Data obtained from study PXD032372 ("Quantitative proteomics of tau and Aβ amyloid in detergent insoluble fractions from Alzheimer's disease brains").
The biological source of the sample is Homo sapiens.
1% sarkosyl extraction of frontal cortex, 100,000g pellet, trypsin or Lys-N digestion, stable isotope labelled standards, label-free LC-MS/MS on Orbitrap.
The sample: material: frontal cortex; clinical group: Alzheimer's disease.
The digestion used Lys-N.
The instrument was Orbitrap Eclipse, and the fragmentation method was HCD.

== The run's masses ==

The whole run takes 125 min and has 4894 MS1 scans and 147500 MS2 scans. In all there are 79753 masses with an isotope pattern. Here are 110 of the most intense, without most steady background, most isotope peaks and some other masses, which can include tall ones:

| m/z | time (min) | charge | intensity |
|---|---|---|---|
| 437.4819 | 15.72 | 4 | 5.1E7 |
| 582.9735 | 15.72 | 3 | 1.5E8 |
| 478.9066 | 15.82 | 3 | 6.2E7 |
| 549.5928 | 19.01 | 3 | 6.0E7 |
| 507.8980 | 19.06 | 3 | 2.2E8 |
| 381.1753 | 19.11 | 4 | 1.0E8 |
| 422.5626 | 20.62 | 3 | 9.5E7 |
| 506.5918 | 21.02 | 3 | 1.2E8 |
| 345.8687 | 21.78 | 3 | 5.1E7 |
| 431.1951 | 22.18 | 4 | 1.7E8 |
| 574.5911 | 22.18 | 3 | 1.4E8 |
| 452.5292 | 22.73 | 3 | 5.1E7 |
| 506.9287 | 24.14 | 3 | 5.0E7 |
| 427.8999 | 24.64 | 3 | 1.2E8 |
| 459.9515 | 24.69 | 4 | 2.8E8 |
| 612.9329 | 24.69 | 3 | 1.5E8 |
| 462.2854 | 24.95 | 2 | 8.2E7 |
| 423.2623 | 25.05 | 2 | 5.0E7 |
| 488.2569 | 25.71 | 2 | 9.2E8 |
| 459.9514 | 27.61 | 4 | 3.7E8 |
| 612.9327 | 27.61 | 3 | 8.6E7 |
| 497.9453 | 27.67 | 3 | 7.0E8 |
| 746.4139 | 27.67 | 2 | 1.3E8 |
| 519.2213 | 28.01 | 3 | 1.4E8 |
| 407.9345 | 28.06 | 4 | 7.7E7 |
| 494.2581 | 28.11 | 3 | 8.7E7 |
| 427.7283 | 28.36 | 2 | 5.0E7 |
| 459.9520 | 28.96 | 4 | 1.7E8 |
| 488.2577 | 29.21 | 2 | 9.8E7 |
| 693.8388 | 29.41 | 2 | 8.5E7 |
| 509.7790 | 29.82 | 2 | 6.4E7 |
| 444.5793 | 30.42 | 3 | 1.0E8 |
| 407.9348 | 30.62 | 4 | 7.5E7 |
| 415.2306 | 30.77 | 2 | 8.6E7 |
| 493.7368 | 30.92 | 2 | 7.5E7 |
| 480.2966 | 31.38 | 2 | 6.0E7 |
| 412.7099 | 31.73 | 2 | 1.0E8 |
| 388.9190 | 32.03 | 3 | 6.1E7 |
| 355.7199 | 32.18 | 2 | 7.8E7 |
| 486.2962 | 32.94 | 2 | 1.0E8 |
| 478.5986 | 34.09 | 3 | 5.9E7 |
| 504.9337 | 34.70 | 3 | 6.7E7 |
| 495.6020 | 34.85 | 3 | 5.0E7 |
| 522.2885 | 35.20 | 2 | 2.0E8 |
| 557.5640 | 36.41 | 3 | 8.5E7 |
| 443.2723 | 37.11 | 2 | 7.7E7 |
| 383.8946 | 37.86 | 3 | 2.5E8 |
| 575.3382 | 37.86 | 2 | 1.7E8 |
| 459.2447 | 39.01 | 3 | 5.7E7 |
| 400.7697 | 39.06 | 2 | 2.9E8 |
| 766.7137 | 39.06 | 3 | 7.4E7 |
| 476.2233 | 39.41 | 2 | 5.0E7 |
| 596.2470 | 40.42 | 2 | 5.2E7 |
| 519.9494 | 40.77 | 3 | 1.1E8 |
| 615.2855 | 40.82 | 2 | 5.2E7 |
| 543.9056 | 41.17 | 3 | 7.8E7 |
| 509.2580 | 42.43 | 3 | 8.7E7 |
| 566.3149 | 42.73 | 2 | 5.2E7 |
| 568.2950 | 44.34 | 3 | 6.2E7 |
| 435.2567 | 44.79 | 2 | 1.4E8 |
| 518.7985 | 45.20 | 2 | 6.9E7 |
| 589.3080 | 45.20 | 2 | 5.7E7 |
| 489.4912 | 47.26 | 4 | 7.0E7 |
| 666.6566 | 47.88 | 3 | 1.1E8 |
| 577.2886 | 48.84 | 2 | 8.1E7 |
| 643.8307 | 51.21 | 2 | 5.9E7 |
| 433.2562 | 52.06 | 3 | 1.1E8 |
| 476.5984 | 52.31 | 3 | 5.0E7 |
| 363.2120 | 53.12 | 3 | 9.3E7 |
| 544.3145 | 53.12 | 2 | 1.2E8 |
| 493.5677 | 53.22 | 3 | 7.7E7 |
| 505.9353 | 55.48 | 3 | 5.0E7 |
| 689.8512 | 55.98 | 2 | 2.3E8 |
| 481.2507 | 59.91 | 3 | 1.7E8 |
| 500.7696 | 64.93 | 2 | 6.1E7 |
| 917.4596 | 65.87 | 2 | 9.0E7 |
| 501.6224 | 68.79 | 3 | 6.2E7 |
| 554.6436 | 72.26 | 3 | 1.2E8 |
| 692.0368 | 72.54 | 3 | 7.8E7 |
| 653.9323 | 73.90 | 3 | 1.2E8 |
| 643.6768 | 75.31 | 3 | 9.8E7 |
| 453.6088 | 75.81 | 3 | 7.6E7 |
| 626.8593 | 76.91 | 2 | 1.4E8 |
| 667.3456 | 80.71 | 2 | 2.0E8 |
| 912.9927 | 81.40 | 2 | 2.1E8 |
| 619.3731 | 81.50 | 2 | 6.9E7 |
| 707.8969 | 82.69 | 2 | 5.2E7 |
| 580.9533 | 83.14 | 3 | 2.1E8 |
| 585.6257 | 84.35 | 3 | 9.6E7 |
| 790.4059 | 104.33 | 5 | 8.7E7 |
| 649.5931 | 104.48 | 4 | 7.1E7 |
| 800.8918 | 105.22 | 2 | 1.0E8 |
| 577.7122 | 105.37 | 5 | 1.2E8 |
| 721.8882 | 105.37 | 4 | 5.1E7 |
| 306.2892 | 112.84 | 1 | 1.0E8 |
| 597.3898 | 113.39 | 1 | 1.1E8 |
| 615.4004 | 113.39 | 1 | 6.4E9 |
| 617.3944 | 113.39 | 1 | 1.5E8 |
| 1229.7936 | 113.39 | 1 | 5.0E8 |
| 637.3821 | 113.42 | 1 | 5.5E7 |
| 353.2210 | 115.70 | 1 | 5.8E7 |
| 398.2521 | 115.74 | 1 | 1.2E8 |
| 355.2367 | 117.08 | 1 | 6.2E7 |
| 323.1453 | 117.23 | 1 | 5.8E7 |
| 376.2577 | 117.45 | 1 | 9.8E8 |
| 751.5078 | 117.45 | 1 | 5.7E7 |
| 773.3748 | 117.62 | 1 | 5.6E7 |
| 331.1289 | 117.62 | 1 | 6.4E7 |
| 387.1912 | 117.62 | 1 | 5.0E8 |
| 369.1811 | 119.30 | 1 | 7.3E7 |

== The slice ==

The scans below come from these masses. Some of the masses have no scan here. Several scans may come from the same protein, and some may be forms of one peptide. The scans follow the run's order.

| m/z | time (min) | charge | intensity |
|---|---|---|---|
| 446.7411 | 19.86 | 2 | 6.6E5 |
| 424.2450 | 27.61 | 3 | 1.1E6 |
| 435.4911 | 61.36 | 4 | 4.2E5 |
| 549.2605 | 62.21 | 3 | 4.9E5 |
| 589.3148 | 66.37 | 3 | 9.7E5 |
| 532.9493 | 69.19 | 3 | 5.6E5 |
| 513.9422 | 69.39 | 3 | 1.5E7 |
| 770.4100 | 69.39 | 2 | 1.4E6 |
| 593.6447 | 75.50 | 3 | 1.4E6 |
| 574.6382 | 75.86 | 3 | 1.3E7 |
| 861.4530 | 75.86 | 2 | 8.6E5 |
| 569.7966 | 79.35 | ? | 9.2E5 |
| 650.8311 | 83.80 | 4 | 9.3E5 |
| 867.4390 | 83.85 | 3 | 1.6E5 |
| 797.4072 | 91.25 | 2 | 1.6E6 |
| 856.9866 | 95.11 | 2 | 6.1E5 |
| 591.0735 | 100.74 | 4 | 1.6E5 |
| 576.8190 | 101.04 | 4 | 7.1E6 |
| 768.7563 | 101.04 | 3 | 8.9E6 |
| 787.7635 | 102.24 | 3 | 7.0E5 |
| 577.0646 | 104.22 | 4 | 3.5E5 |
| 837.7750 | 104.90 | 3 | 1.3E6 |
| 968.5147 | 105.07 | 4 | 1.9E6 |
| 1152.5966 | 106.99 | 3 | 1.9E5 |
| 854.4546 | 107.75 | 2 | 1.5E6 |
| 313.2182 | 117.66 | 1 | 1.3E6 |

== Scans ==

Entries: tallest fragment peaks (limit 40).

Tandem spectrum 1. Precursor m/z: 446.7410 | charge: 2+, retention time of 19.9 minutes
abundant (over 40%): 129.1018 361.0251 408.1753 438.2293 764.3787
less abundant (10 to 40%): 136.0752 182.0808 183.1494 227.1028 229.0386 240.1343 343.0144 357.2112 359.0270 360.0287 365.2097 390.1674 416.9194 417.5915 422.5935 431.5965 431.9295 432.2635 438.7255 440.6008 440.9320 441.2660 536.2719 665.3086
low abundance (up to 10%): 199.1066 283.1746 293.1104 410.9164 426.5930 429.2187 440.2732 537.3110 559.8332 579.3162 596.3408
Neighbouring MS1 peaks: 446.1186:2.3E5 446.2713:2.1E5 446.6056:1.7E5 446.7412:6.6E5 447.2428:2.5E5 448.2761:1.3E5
Candidate peptides:
* KVEKPEY (0.99)
Fragment ions:
  408.1753 y3
  764.3787 y6
  438.2293 parent-17(2+)
  665.3086 y5
  536.2719 y4
  136.0752 immonium Y
  182.0808 y1
  390.1674 y3-18
  357.2112 b3
  293.1104 y2-18

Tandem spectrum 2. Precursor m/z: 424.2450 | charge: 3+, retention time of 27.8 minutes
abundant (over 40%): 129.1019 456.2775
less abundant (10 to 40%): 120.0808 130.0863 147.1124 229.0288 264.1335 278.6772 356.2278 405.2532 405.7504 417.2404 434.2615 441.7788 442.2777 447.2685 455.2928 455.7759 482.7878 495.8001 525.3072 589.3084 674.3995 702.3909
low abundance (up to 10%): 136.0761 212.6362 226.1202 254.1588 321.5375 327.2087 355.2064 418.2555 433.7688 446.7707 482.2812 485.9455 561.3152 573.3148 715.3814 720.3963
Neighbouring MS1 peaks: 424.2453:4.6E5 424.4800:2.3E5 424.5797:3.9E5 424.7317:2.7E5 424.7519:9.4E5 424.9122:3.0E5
Candidate peptides: no confident match

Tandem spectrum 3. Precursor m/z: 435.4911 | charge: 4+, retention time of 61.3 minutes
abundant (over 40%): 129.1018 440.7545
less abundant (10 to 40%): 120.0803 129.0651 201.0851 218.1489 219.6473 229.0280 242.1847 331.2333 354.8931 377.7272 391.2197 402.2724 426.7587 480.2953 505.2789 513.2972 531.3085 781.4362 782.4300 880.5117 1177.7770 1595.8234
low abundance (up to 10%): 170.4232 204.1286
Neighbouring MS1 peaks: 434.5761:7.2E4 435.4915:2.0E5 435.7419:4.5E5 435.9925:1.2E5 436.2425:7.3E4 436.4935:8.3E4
Candidate peptides:
* KTHLPGFVEQAEALKA (0.99)
Fragment ions:
  440.7545 b8(2+)
  218.1489 y2
  781.4362 b7
  391.2197 b7(2+)
  120.0803 immonium F
  880.5117 b8
  505.2789 b9(2+)
  402.2724 y4
  201.0851 int. AE
  531.3085 y5
  242.1847 int. LK
  513.2972 y5-18
  480.2953 b4
  331.2333 y3

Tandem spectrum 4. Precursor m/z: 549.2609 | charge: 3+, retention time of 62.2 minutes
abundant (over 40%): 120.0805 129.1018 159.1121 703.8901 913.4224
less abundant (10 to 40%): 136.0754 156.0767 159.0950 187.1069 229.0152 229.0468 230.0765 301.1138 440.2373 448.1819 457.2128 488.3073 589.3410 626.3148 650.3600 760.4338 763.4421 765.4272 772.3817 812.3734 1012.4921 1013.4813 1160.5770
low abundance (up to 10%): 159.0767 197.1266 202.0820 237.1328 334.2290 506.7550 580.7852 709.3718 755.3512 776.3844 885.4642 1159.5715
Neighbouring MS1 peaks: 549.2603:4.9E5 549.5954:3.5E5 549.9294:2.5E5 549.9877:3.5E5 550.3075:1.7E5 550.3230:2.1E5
Candidate peptides:
* SVNDAFVTGEWGRAH (0.99)
Fragment ions:
  159.1121 a2
  913.4224 y8
  120.0805 immonium F
  812.3734 y7
  1012.4921 y9
  301.1138 int. NDA
  187.1069 b2
  230.0765 int. ND
  626.3148 y5
  156.0767 y1
  440.2373 y4
  448.1819 int. NDAF
  457.2128 y8(2+)
  506.7550 y9(2+)
  755.3512 y6
  1159.5715 y10
  159.0767 int. TG
  202.0820 int. ND-28

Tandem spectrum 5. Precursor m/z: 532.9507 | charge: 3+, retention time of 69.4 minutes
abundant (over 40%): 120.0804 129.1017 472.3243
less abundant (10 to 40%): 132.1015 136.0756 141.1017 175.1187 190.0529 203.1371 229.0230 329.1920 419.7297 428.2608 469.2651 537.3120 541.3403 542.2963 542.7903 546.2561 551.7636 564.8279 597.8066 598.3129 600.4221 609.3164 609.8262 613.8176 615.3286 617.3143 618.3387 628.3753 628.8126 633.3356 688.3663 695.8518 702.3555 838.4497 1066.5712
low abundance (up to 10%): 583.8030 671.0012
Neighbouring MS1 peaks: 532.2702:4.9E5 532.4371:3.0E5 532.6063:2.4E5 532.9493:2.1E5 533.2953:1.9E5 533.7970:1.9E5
Candidate peptides:
* KTH(cam)LPGFVEQAEAL (0.70)
Fragment ions:
  120.0804 immonium F
  132.1015 y1
  203.1371 y2
  469.2651 b8(2+)
  838.4497 b7
  598.3129 b10(2+)+i
  1066.5712 b9
  633.3356 b11(2+)
  419.7297 b7(2+)
  597.8066 b10(2+)
  537.3120 b4

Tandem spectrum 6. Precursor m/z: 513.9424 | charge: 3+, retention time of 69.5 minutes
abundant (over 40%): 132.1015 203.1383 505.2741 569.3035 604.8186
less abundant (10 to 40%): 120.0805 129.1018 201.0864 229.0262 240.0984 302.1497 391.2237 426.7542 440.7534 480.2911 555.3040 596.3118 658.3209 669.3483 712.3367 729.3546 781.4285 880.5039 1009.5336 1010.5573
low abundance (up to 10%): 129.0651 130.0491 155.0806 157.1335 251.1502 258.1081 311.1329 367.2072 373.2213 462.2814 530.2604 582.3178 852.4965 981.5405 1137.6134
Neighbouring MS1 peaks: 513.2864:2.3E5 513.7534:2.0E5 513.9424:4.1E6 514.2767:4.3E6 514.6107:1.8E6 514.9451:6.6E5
Relative to scan 3, the neutral mass is about 199.13 Da lighter. Shared peaks include that scan's b4, b7, b7(2+), b8, b8(2+) and b9(2+). Shifted by that mass: scan 3's y3 to 132.1015 (y1 here), y4 to 203.1383 (y2 here).
Candidate peptides:
* KTHLPGFVEQAEAL (0.99)
Fragment ions:
  132.1015 y1
  569.3035 b10(2+)
  505.2741 b9(2+)
  203.1383 y2
  604.8186 b11(2+)
  440.7534 b8(2+)
  480.2911 b4
  1009.5336 b9
  120.0805 immonium F
  880.5039 b8
  781.4285 b7
  201.0864 int. AE
  658.3209 int. PGFVEQ
  391.2237 b7(2+)
  240.0984 int. EQ-18
  302.1497 int. PGF
  669.3483 b12(2+)
  596.3118 b11-17(2+)
  530.2604 int. PGFVE
  258.1081 int. EQ
  251.1502 int. HL
  155.0806 int. PG
  1137.6134 b10
  462.2814 b4-18
  367.2072 b3

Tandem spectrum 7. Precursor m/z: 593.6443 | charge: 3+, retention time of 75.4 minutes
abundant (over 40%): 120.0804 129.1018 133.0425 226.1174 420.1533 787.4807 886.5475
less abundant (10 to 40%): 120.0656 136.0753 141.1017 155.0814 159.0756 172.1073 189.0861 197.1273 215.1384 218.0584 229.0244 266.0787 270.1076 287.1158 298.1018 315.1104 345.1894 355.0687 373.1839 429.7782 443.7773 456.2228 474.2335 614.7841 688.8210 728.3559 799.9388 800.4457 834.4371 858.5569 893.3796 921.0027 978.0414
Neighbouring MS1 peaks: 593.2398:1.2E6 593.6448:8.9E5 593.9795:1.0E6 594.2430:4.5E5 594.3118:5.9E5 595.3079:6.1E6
Candidate peptides:
* GKKGVLFGVPGAFTPGC(cam)S (0.50)
* KK(cam)GVLFGVPGAFTPGC(cam)S (0.05)
Fragment ions, assuming the first:
  120.0804 immonium F
  420.1533 y4
  886.5475 b9
  787.4807 b8
  226.1174 int. PGA
  133.0425 immonium C(cam)
  474.2335 int. PGAFT
  266.0787 y2
  373.1839 int. PGAF
  315.1104 int. PGC(cam)
  858.5569 a9
  893.3796 y9
  443.7773 b9(2+)

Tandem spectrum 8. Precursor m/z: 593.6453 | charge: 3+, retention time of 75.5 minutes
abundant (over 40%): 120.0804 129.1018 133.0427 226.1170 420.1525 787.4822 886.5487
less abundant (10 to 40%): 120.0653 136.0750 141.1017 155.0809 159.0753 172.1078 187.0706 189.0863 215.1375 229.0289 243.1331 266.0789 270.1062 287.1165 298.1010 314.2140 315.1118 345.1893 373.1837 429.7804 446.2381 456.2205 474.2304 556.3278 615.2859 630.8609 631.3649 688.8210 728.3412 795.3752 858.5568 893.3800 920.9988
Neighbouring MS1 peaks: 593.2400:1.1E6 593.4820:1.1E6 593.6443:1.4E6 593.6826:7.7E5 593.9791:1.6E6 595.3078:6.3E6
Candidate peptides:
* GKKGVLFGVPGAFTPGC(cam)S (0.80)
* KK(cam)GVLFGVPGAFTPGC(cam)S (0.10)
Fragment ions, assuming the first:
  120.0804 immonium F
  886.5487 b9
  420.1525 y4
  787.4822 b8
  133.0427 immonium C(cam)
  226.1170 int. PGA
  266.0789 y2
  315.1118 int. PGC(cam)
  474.2304 int. PGAFT
  893.3800 y9
  373.1837 int. PGAF
  858.5568 a9
  556.3278 b12(2+)
  314.2140 b3

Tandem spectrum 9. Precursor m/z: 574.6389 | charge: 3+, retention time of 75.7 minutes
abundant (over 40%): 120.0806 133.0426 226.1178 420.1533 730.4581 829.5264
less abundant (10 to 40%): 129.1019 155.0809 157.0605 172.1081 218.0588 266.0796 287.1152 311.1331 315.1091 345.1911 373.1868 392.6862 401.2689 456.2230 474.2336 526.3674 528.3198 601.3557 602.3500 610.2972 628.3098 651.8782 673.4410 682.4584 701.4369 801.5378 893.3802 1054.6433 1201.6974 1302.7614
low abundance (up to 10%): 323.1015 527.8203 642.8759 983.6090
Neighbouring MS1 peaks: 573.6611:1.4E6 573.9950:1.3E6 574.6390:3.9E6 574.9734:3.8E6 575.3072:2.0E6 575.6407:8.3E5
Candidate peptides:
* KKGVLFGVPGAFTPGC(cam)S (0.99)
Fragment ions:
  829.5264 b8
  133.0426 immonium C(cam)
  120.0806 immonium F
  420.1533 y4
  226.1178 int. PGA
  730.4581 b7
  129.1019 b2(2+)
  266.0796 y2
  474.2336 int. PGAFT
  155.0809 int. PG
  651.8782 b13(2+)
  315.1091 int. PGC(cam)
  373.1868 int. PGAF
  601.3557 b12(2+)
  1054.6433 b11
  673.4410 b6
  1201.6974 b12
  1302.7614 b13
  893.3802 y9
  526.3674 b5
  528.3198 b11(2+)+i
  218.0588 int. GC(cam)
  983.6090 b10
  323.1015 y3
  642.8759 b13-18(2+)
  527.8203 b11(2+)

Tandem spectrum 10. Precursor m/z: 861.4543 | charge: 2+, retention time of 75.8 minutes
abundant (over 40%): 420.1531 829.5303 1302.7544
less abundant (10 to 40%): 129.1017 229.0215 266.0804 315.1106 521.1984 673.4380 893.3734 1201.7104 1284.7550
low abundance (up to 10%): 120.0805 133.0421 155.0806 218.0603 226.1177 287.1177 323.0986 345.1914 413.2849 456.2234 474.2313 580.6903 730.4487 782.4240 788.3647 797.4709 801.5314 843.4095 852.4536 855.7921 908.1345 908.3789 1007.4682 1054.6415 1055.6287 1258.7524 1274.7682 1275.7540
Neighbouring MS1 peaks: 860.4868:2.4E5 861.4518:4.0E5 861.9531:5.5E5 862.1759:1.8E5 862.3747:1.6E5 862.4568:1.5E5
Same neutral mass as scan 9, in a different charge state and at about the same time. The peaks in common include that scan's b8, b11, b12, b13, y2, y3, y4 and y9.
Candidate peptides:
* KKGVLFGVPGAFTPGC(cam)S (0.99)
Fragment ions:
  420.1531 y4
  829.5303 b8
  1302.7544 b13
  893.3734 y9
  315.1106 int. PGC(cam)
  266.0804 y2
  521.1984 y5
  1201.7104 b12
  673.4380 b6
  1284.7550 b13-18
  1054.6415 b11
  120.0805 immonium F
  801.5314 a8
  155.0806 int. PG
  226.1177 int. PGA
  474.2313 int. PGAFT
  730.4487 b7
  413.2849 b4
  323.0986 y3
  218.0603 int. GC(cam)
  852.4536 parent-18(2+)
  133.0421 immonium C(cam)

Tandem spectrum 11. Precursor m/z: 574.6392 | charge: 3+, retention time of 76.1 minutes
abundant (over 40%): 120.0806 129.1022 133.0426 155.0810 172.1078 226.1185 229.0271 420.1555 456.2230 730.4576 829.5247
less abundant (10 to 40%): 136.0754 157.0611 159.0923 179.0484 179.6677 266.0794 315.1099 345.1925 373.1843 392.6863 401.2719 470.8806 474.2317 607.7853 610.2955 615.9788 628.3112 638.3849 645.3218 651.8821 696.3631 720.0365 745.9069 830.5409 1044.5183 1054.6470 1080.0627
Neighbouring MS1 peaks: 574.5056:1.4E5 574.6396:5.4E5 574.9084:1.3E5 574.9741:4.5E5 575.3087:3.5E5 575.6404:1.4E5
Same precursor as scan 9 and at about the same time. Recurring here: that scan's b2(2+), b7, b8, b11, b13(2+), y2 and y4.
Candidate peptides:
* KKGVLFGVPGAFTPGC(cam)S (0.90)
Fragment ions:
  829.5247 b8
  120.0806 immonium F
  133.0426 immonium C(cam)
  129.1022 b2(2+)
  420.1555 y4
  730.4576 b7
  226.1185 int. PGA
  474.2317 int. PGAFT
  373.1843 int. PGAF
  266.0794 y2
  651.8821 b13(2+)
  315.1099 int. PGC(cam)
  1054.6470 b11

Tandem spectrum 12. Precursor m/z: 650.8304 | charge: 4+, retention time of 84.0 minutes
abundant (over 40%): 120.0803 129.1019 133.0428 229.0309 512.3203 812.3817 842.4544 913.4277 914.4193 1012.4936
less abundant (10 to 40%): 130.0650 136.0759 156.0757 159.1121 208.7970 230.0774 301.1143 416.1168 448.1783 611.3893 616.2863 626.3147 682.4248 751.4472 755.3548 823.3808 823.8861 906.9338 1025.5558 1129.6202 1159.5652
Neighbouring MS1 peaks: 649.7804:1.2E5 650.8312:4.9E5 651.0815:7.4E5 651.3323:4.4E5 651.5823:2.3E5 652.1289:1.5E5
Against scan 4, the neutral mass is about 954.53 Da heavier. The peaks in common include that scan's y1, y5, y6, y7, y8, y9 and y10.
Candidate peptides:
* KGVQVVAC(cam)LSVNDAFVTGEWGRAH (0.99)
Fragment ions:
  913.4277 y8
  812.3817 y7
  120.0803 immonium F
  842.4544 b8
  1012.4936 y9
  133.0428 immonium C(cam)
  512.3203 b5
  682.4248 b7
  626.3147 y5
  1159.5652 y10
  611.3893 b6
  823.8861 y15(2+)+i
  156.0757 y1
  230.0774 int. ND
  1025.5558 b10-17
  823.3808 y15(2+)
  301.1143 int. NDA
  755.3548 y6

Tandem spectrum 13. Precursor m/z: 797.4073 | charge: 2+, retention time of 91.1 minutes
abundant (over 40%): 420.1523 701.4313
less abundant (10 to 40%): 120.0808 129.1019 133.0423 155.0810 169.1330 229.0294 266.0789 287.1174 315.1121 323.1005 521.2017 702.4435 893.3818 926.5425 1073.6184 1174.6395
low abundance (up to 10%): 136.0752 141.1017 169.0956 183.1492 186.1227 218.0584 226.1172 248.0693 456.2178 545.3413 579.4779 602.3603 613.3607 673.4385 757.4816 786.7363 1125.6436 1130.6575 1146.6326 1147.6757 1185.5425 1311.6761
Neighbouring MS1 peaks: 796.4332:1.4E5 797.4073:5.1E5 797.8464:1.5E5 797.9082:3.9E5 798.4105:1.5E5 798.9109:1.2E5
Relative to scan 10, the neutral mass is about 128.09 Da lighter. Shared peaks include that scan's y2, y3, y4, y5 and y9. Moved by the same mass: that scan's b6 to 545.3413 (b5 here), b7 to 602.3603 (b6 here), b8 to 701.4313 (b7 here), b11 to 926.5425 (b10 here), b12 to 1073.6184 (b11 here).
Candidate peptides:
* KGVLFGVPGAFTPGC(cam)S (0.99)
Fragment ions:
  420.1523 y4
  701.4313 b7
  266.0789 y2
  315.1121 int. PGC(cam)
  893.3818 y9
  120.0808 immonium F
  926.5425 b10
  521.2017 y5
  133.0423 immonium C(cam)
  155.0810 int. PG
  1073.6184 b11
  323.1005 y3
  673.4385 a7
  545.3413 b5
  602.3603 b6
  186.1227 b2
  218.0584 int. GC(cam)
  248.0693 y2-18
  226.1172 int. PGA
  169.0956 b2-17

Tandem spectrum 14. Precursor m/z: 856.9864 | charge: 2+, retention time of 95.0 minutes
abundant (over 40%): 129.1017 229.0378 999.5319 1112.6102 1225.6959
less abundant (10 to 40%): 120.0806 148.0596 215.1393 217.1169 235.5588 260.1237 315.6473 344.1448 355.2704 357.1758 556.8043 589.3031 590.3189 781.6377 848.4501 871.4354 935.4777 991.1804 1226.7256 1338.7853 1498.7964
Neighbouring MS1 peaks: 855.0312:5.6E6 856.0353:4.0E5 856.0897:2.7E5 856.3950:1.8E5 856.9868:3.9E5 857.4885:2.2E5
Candidate peptides:
* KIITLEEGDIILTGTP (0.90)
Fragment ions:
  1112.6102 b10
  1225.6959 b11
  999.5319 b9
  260.1237 int. TGT
  215.1393 int. IT
  355.2704 b3
  357.1758 y4-18
  1338.7853 b12
  217.1169 y2
  556.8043 b10(2+)

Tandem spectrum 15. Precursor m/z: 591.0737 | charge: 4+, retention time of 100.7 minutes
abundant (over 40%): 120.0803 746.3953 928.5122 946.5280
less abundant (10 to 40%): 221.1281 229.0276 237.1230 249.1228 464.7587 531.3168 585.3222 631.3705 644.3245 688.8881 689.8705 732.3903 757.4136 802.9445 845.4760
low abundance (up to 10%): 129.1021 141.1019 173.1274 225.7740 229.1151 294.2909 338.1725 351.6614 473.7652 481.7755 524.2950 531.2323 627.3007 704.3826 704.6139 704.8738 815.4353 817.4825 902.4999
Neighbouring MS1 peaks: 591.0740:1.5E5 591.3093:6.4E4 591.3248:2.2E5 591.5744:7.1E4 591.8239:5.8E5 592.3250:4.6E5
Candidate peptides:
* GKETDLLLDDSLVSIFGNRRL (0.55)
* KETD(cam)LLLDDSLVSIFGNRRL (0.15)
* KE(cam)TDLLLDDSLVSIFGNRRL (0.15)
Fragment ions, assuming the first:
  120.0803 immonium F
  746.3953 y13(2+)
  802.9445 y14(2+)
  644.3245 b6
  688.8881 y12(2+)
  757.4136 b7
  631.3705 y11(2+)
  531.3168 y9(2+)
  531.2323 b5
  627.3007 b6-17
  481.7755 y8(2+)

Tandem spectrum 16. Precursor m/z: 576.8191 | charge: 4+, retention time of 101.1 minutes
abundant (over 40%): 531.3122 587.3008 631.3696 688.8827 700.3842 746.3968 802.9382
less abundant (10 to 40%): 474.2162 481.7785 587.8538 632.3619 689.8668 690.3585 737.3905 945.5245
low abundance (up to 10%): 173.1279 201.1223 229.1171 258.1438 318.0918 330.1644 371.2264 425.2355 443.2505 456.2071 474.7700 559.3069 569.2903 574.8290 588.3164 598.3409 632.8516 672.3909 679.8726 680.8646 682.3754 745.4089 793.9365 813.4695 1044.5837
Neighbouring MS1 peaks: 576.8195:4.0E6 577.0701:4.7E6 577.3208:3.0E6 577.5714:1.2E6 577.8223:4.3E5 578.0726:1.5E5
Candidate peptides:
* KETDLLLDDSLVSIFGNRRL (0.99)
Fragment ions:
  746.3968 y13(2+)
  700.3842 b6
  688.8827 y12(2+)
  531.3122 y9(2+)
  802.9382 y14(2+)
  631.3696 y11(2+)
  587.3008 b5
  481.7785 y8(2+)
  587.8538 y10(2+)
  737.3905 y13-18(2+)
  945.5245 y8-17
  474.2162 b4
  745.4089 y6-17
  672.3909 a6
  793.9365 y14-18(2+)
  569.2903 b5-18
  229.1171 int. DL
  682.3754 b6-18
  201.1223 int. SL
  598.3409 y5-17
  813.4695 b7
  559.3069 a5
  1044.5837 y9-17
  318.0918 int. DDS
  173.1279 int. SL-28
  679.8726 y12-18(2+)
  456.2071 b4-18
  443.2505 int. TDLL
  330.1644 int. TDL
  258.1438 b2

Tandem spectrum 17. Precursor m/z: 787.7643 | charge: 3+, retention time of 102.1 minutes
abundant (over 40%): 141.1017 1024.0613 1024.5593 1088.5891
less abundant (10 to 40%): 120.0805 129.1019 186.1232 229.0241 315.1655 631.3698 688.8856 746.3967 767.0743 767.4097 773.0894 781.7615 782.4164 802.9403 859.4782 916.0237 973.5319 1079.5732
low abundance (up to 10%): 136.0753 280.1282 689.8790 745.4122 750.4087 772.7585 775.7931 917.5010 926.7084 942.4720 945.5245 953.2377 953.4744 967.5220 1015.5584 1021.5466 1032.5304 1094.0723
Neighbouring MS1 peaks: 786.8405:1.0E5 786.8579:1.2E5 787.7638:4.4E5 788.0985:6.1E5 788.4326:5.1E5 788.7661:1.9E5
Compared with scan 16, this peptide measures about 57.02 Da heavier. The peaks in common include that scan's y11(2+), y12(2+), y13(2+) and y14(2+). Moved by the same mass: scan 16's b2 to 315.1655 (b3 here).
Candidate peptides:
* GKETDLLLDDSLVSIFGNRRL (0.90)
Fragment ions:
  1024.5593 y18(2+)+i
  1024.0613 y18(2+)
  1088.5891 y19(2+)
  186.1232 b2
  631.3698 y11(2+)
  916.0237 y16(2+)
  859.4782 y15(2+)
  802.9403 y14(2+)
  973.5319 y17(2+)
  688.8856 y12(2+)
  746.3967 y13(2+)
  781.7615 parent-18(3+)
  315.1655 b3
  120.0805 immonium F
  1079.5732 y19-18(2+)
  945.5245 y8-17
  745.4122 y6-17

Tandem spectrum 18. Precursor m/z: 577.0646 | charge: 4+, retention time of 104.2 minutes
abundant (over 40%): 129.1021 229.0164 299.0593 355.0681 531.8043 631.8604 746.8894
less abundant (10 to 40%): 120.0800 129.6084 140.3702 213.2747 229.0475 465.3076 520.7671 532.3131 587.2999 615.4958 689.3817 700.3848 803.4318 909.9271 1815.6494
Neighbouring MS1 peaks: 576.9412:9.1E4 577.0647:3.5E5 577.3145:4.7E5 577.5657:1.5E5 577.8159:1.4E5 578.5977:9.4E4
Relative to scan 16, the neutral mass is about 0.98 Da heavier. The peaks in common include that scan's b5 and b6. Shifted by that mass, divided by the ion's charge: scan 16's y9(2+) to 531.8043, y11(2+) to 631.8604, y12(2+) to 689.3817, y13(2+) to 746.8894, y14(2+) to 803.4318.
Candidate peptides:
* KETDLLLDDSLVSIFGN(deam)RRL (0.75)
Fragment ions:
  746.8894 y13(2+)
  531.8043 y9(2+)
  631.8604 y11(2+)
  700.3848 b6
  689.3817 y12(2+)
  120.0800 immonium F
  587.2999 b5
  803.4318 y14(2+)

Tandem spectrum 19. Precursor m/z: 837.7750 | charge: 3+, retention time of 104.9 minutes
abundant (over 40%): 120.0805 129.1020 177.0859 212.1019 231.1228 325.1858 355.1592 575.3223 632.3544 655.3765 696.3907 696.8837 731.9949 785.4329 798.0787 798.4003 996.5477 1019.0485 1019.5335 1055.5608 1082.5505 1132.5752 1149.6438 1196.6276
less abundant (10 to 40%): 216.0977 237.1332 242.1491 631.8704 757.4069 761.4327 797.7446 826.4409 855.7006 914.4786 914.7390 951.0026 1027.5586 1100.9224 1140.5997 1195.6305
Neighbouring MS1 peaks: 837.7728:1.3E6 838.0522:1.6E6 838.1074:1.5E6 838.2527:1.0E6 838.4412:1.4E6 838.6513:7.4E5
Candidate peptides:
* KALNVEPDGTGLTC(cam)SLAPNIISQL (0.60)
Fragment ions:
  1082.5505 b11
  1196.6276 b12+i
  655.3765 b6
  1195.6305 b12
  242.1491 y2-18

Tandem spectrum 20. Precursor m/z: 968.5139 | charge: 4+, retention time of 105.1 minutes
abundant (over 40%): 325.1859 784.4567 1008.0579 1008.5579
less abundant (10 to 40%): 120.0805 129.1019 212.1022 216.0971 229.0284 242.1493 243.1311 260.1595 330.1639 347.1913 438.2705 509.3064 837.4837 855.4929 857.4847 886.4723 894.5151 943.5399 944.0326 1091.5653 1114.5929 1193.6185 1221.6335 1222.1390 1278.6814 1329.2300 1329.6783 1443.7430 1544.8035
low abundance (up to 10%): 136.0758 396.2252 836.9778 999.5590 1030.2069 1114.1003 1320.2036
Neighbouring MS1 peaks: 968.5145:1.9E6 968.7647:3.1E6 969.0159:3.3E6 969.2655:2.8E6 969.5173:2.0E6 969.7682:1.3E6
Candidate peptides:
* KRFSMVVQDGIVKALNVEPDGTGLTC(cam)SLAPNIISQL (0.90)
Fragment ions:
  1008.5579 b18(2+)+i
  1008.0579 b18(2+)
  784.4567 y7
  325.1859 int. PNI
  216.0971 int. GTG
  1222.1390 b23(2+)+i
  347.1913 y3
  438.2705 int. PNII
  242.1493 y2-18
  943.5399 b17(2+)
  1114.5929 b20(2+)+i
  837.4837 y8-18
  855.4929 y8
  260.1595 y2
  1221.6335 b23(2+)
  243.1311 y2-17
  1091.5653 b9
  330.1639 y3-17
  1443.7430 b27-17(2+)
  120.0805 immonium F
  1320.2036 b25-17(2+)
  396.2252 int. LAPN
  999.5590 b18-17(2+)
  1114.1003 b20(2+)
  836.9778 b15(2+)

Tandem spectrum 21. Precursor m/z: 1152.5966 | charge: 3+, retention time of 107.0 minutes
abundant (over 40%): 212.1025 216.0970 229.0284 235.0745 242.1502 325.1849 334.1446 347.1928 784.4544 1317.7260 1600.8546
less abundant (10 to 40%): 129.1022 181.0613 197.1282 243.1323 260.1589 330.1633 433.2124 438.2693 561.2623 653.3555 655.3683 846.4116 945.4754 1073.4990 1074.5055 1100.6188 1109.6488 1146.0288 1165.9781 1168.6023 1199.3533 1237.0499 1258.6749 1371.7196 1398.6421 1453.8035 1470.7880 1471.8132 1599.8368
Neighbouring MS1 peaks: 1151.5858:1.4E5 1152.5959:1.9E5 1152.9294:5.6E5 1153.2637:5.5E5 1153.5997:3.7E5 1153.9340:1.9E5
Against scan 20, the neutral mass is about 415.26 Da lighter. Shared peaks include that scan's y2, y3 and y7.
Candidate peptides:
* SM(ox)VVQDGIVKALNVEPDGTGLTC(cam)SLAPNIISQL (0.90)
Fragment ions:
  216.0970 int. GTG
  325.1849 int. PNI
  784.4544 y7
  334.1446 b3
  242.1502 y2-18
  235.0745 b2
  347.1928 y3
  1599.8368 b15
  243.1323 y2-17
  330.1633 y3-17
  438.2693 int. PNII
  1371.7196 b13
  260.1589 y2
  945.4754 b9
  433.2124 b4
  846.4116 b8
  1470.7880 b14
  561.2623 b5

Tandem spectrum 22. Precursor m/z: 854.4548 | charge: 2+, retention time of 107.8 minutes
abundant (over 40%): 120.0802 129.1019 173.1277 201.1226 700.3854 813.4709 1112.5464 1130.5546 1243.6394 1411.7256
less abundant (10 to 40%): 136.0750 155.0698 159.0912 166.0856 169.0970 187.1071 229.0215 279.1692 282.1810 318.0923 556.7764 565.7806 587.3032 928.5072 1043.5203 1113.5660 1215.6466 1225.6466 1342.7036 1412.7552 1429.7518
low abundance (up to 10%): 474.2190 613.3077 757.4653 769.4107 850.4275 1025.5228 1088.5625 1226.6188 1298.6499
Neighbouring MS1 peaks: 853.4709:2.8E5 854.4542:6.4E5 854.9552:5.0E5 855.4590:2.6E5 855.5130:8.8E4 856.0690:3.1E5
Compared with scan 16, the neutral mass is about 596.35 Da lighter. The peaks in common include scan 16's b4, b5, b6 and b7.
Candidate peptides:
* KETDLLLDDSLVSIF (0.99)
Fragment ions:
  1130.5546 b10
  1243.6394 b11
  173.1277 int. SL-28
  1411.7256 b13-18
  1112.5464 b10-18
  700.3854 b6
  120.0802 immonium F
  201.1226 int. SL
  813.4709 b7
  565.7806 b10(2+)
  1429.7518 b13
  1342.7036 b12
  279.1692 y2
  928.5072 b8
  587.3032 b5
  1043.5203 b9
  556.7764 b10-18(2+)
  166.0856 y1
  1215.6466 a11
  187.1071 int. VS
  169.0970 int. VS-18
  318.0923 int. DDS
  1226.6188 b11-17
  474.2190 b4
  1025.5228 b9-18

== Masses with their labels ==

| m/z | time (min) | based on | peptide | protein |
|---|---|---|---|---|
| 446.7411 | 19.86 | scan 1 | KVEKPEY | FAHD1 |
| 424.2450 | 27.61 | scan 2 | unassigned | - |
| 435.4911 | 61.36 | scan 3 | KTHLPGFVEQAEALKA | PRDX5 |
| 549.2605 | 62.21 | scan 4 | SVNDAFVTGEWGRAH | PRDX5 |
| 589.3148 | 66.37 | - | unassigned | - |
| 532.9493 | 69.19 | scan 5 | KTH(cam)LPGFVEQAEAL (uncertain) | PRDX5, if the peptide is right |
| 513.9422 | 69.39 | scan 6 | KTHLPGFVEQAEAL | PRDX5 |
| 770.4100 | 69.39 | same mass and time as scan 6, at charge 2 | KTHLPGFVEQAEAL | PRDX5 |
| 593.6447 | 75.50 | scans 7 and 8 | GKKGVLFGVPGAFTPGC(cam)S (uncertain) | - |
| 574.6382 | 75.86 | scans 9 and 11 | KKGVLFGVPGAFTPGC(cam)S | PRDX5 |
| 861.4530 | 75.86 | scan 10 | KKGVLFGVPGAFTPGC(cam)S | PRDX5 |
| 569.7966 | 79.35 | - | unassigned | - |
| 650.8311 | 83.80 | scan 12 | KGVQVVAC(cam)LSVNDAFVTGEWGRAH | PRDX5 |
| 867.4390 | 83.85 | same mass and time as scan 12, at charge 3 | KGVQVVAC(cam)LSVNDAFVTGEWGRAH | PRDX5 |
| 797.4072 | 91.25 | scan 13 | KGVLFGVPGAFTPGC(cam)S | PRDX5 |
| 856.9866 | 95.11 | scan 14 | KIITLEEGDIILTGTP | FAHD1 |
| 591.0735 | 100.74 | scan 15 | GKETDLLLDDSLVSIFGNRRL (uncertain) | PRDX5, if the peptide is right |
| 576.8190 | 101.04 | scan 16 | KETDLLLDDSLVSIFGNRRL | PRDX5 |
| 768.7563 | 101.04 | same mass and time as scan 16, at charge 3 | KETDLLLDDSLVSIFGNRRL | PRDX5 |
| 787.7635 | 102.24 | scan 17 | GKETDLLLDDSLVSIFGNRRL | PRDX5 |
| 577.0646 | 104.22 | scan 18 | KETDLLLDDSLVSIFGN(deam)RRL (uncertain) | PRDX5, if the peptide is right |
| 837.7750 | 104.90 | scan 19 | KALNVEPDGTGLTC(cam)SLAPNIISQL (uncertain) | PRDX5, if the peptide is right |
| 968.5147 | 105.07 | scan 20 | KRFSMVVQDGIVKALNVEPDGTGLTC(cam)SLAPNIISQL | PRDX5 |
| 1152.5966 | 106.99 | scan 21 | SM(ox)VVQDGIVKALNVEPDGTGLTC(cam)SLAPNIISQL | PRDX5 |
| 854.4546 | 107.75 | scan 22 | KETDLLLDDSLVSIF | PRDX5 |
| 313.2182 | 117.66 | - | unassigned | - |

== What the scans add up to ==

- Scans 1 and 14: 2 peptides of Oxaloacetate tautomerase FAHD1, mitochondrial (FAHD1, Q6P587). These scans cover residues 175-190 and 215-221 of its 221 residues.
- Scans 3, 4, 6, 9, 10, 11, 12, 13, 16, 17, 20, 21 and 22: 11 peptides of Peroxiredoxin-5, mitochondrial (PRDX5, P30044). These scans cover residues 85-141 and 158-214 of its 214 residues. Scans 5, 15, 18 and 19 may belong here too.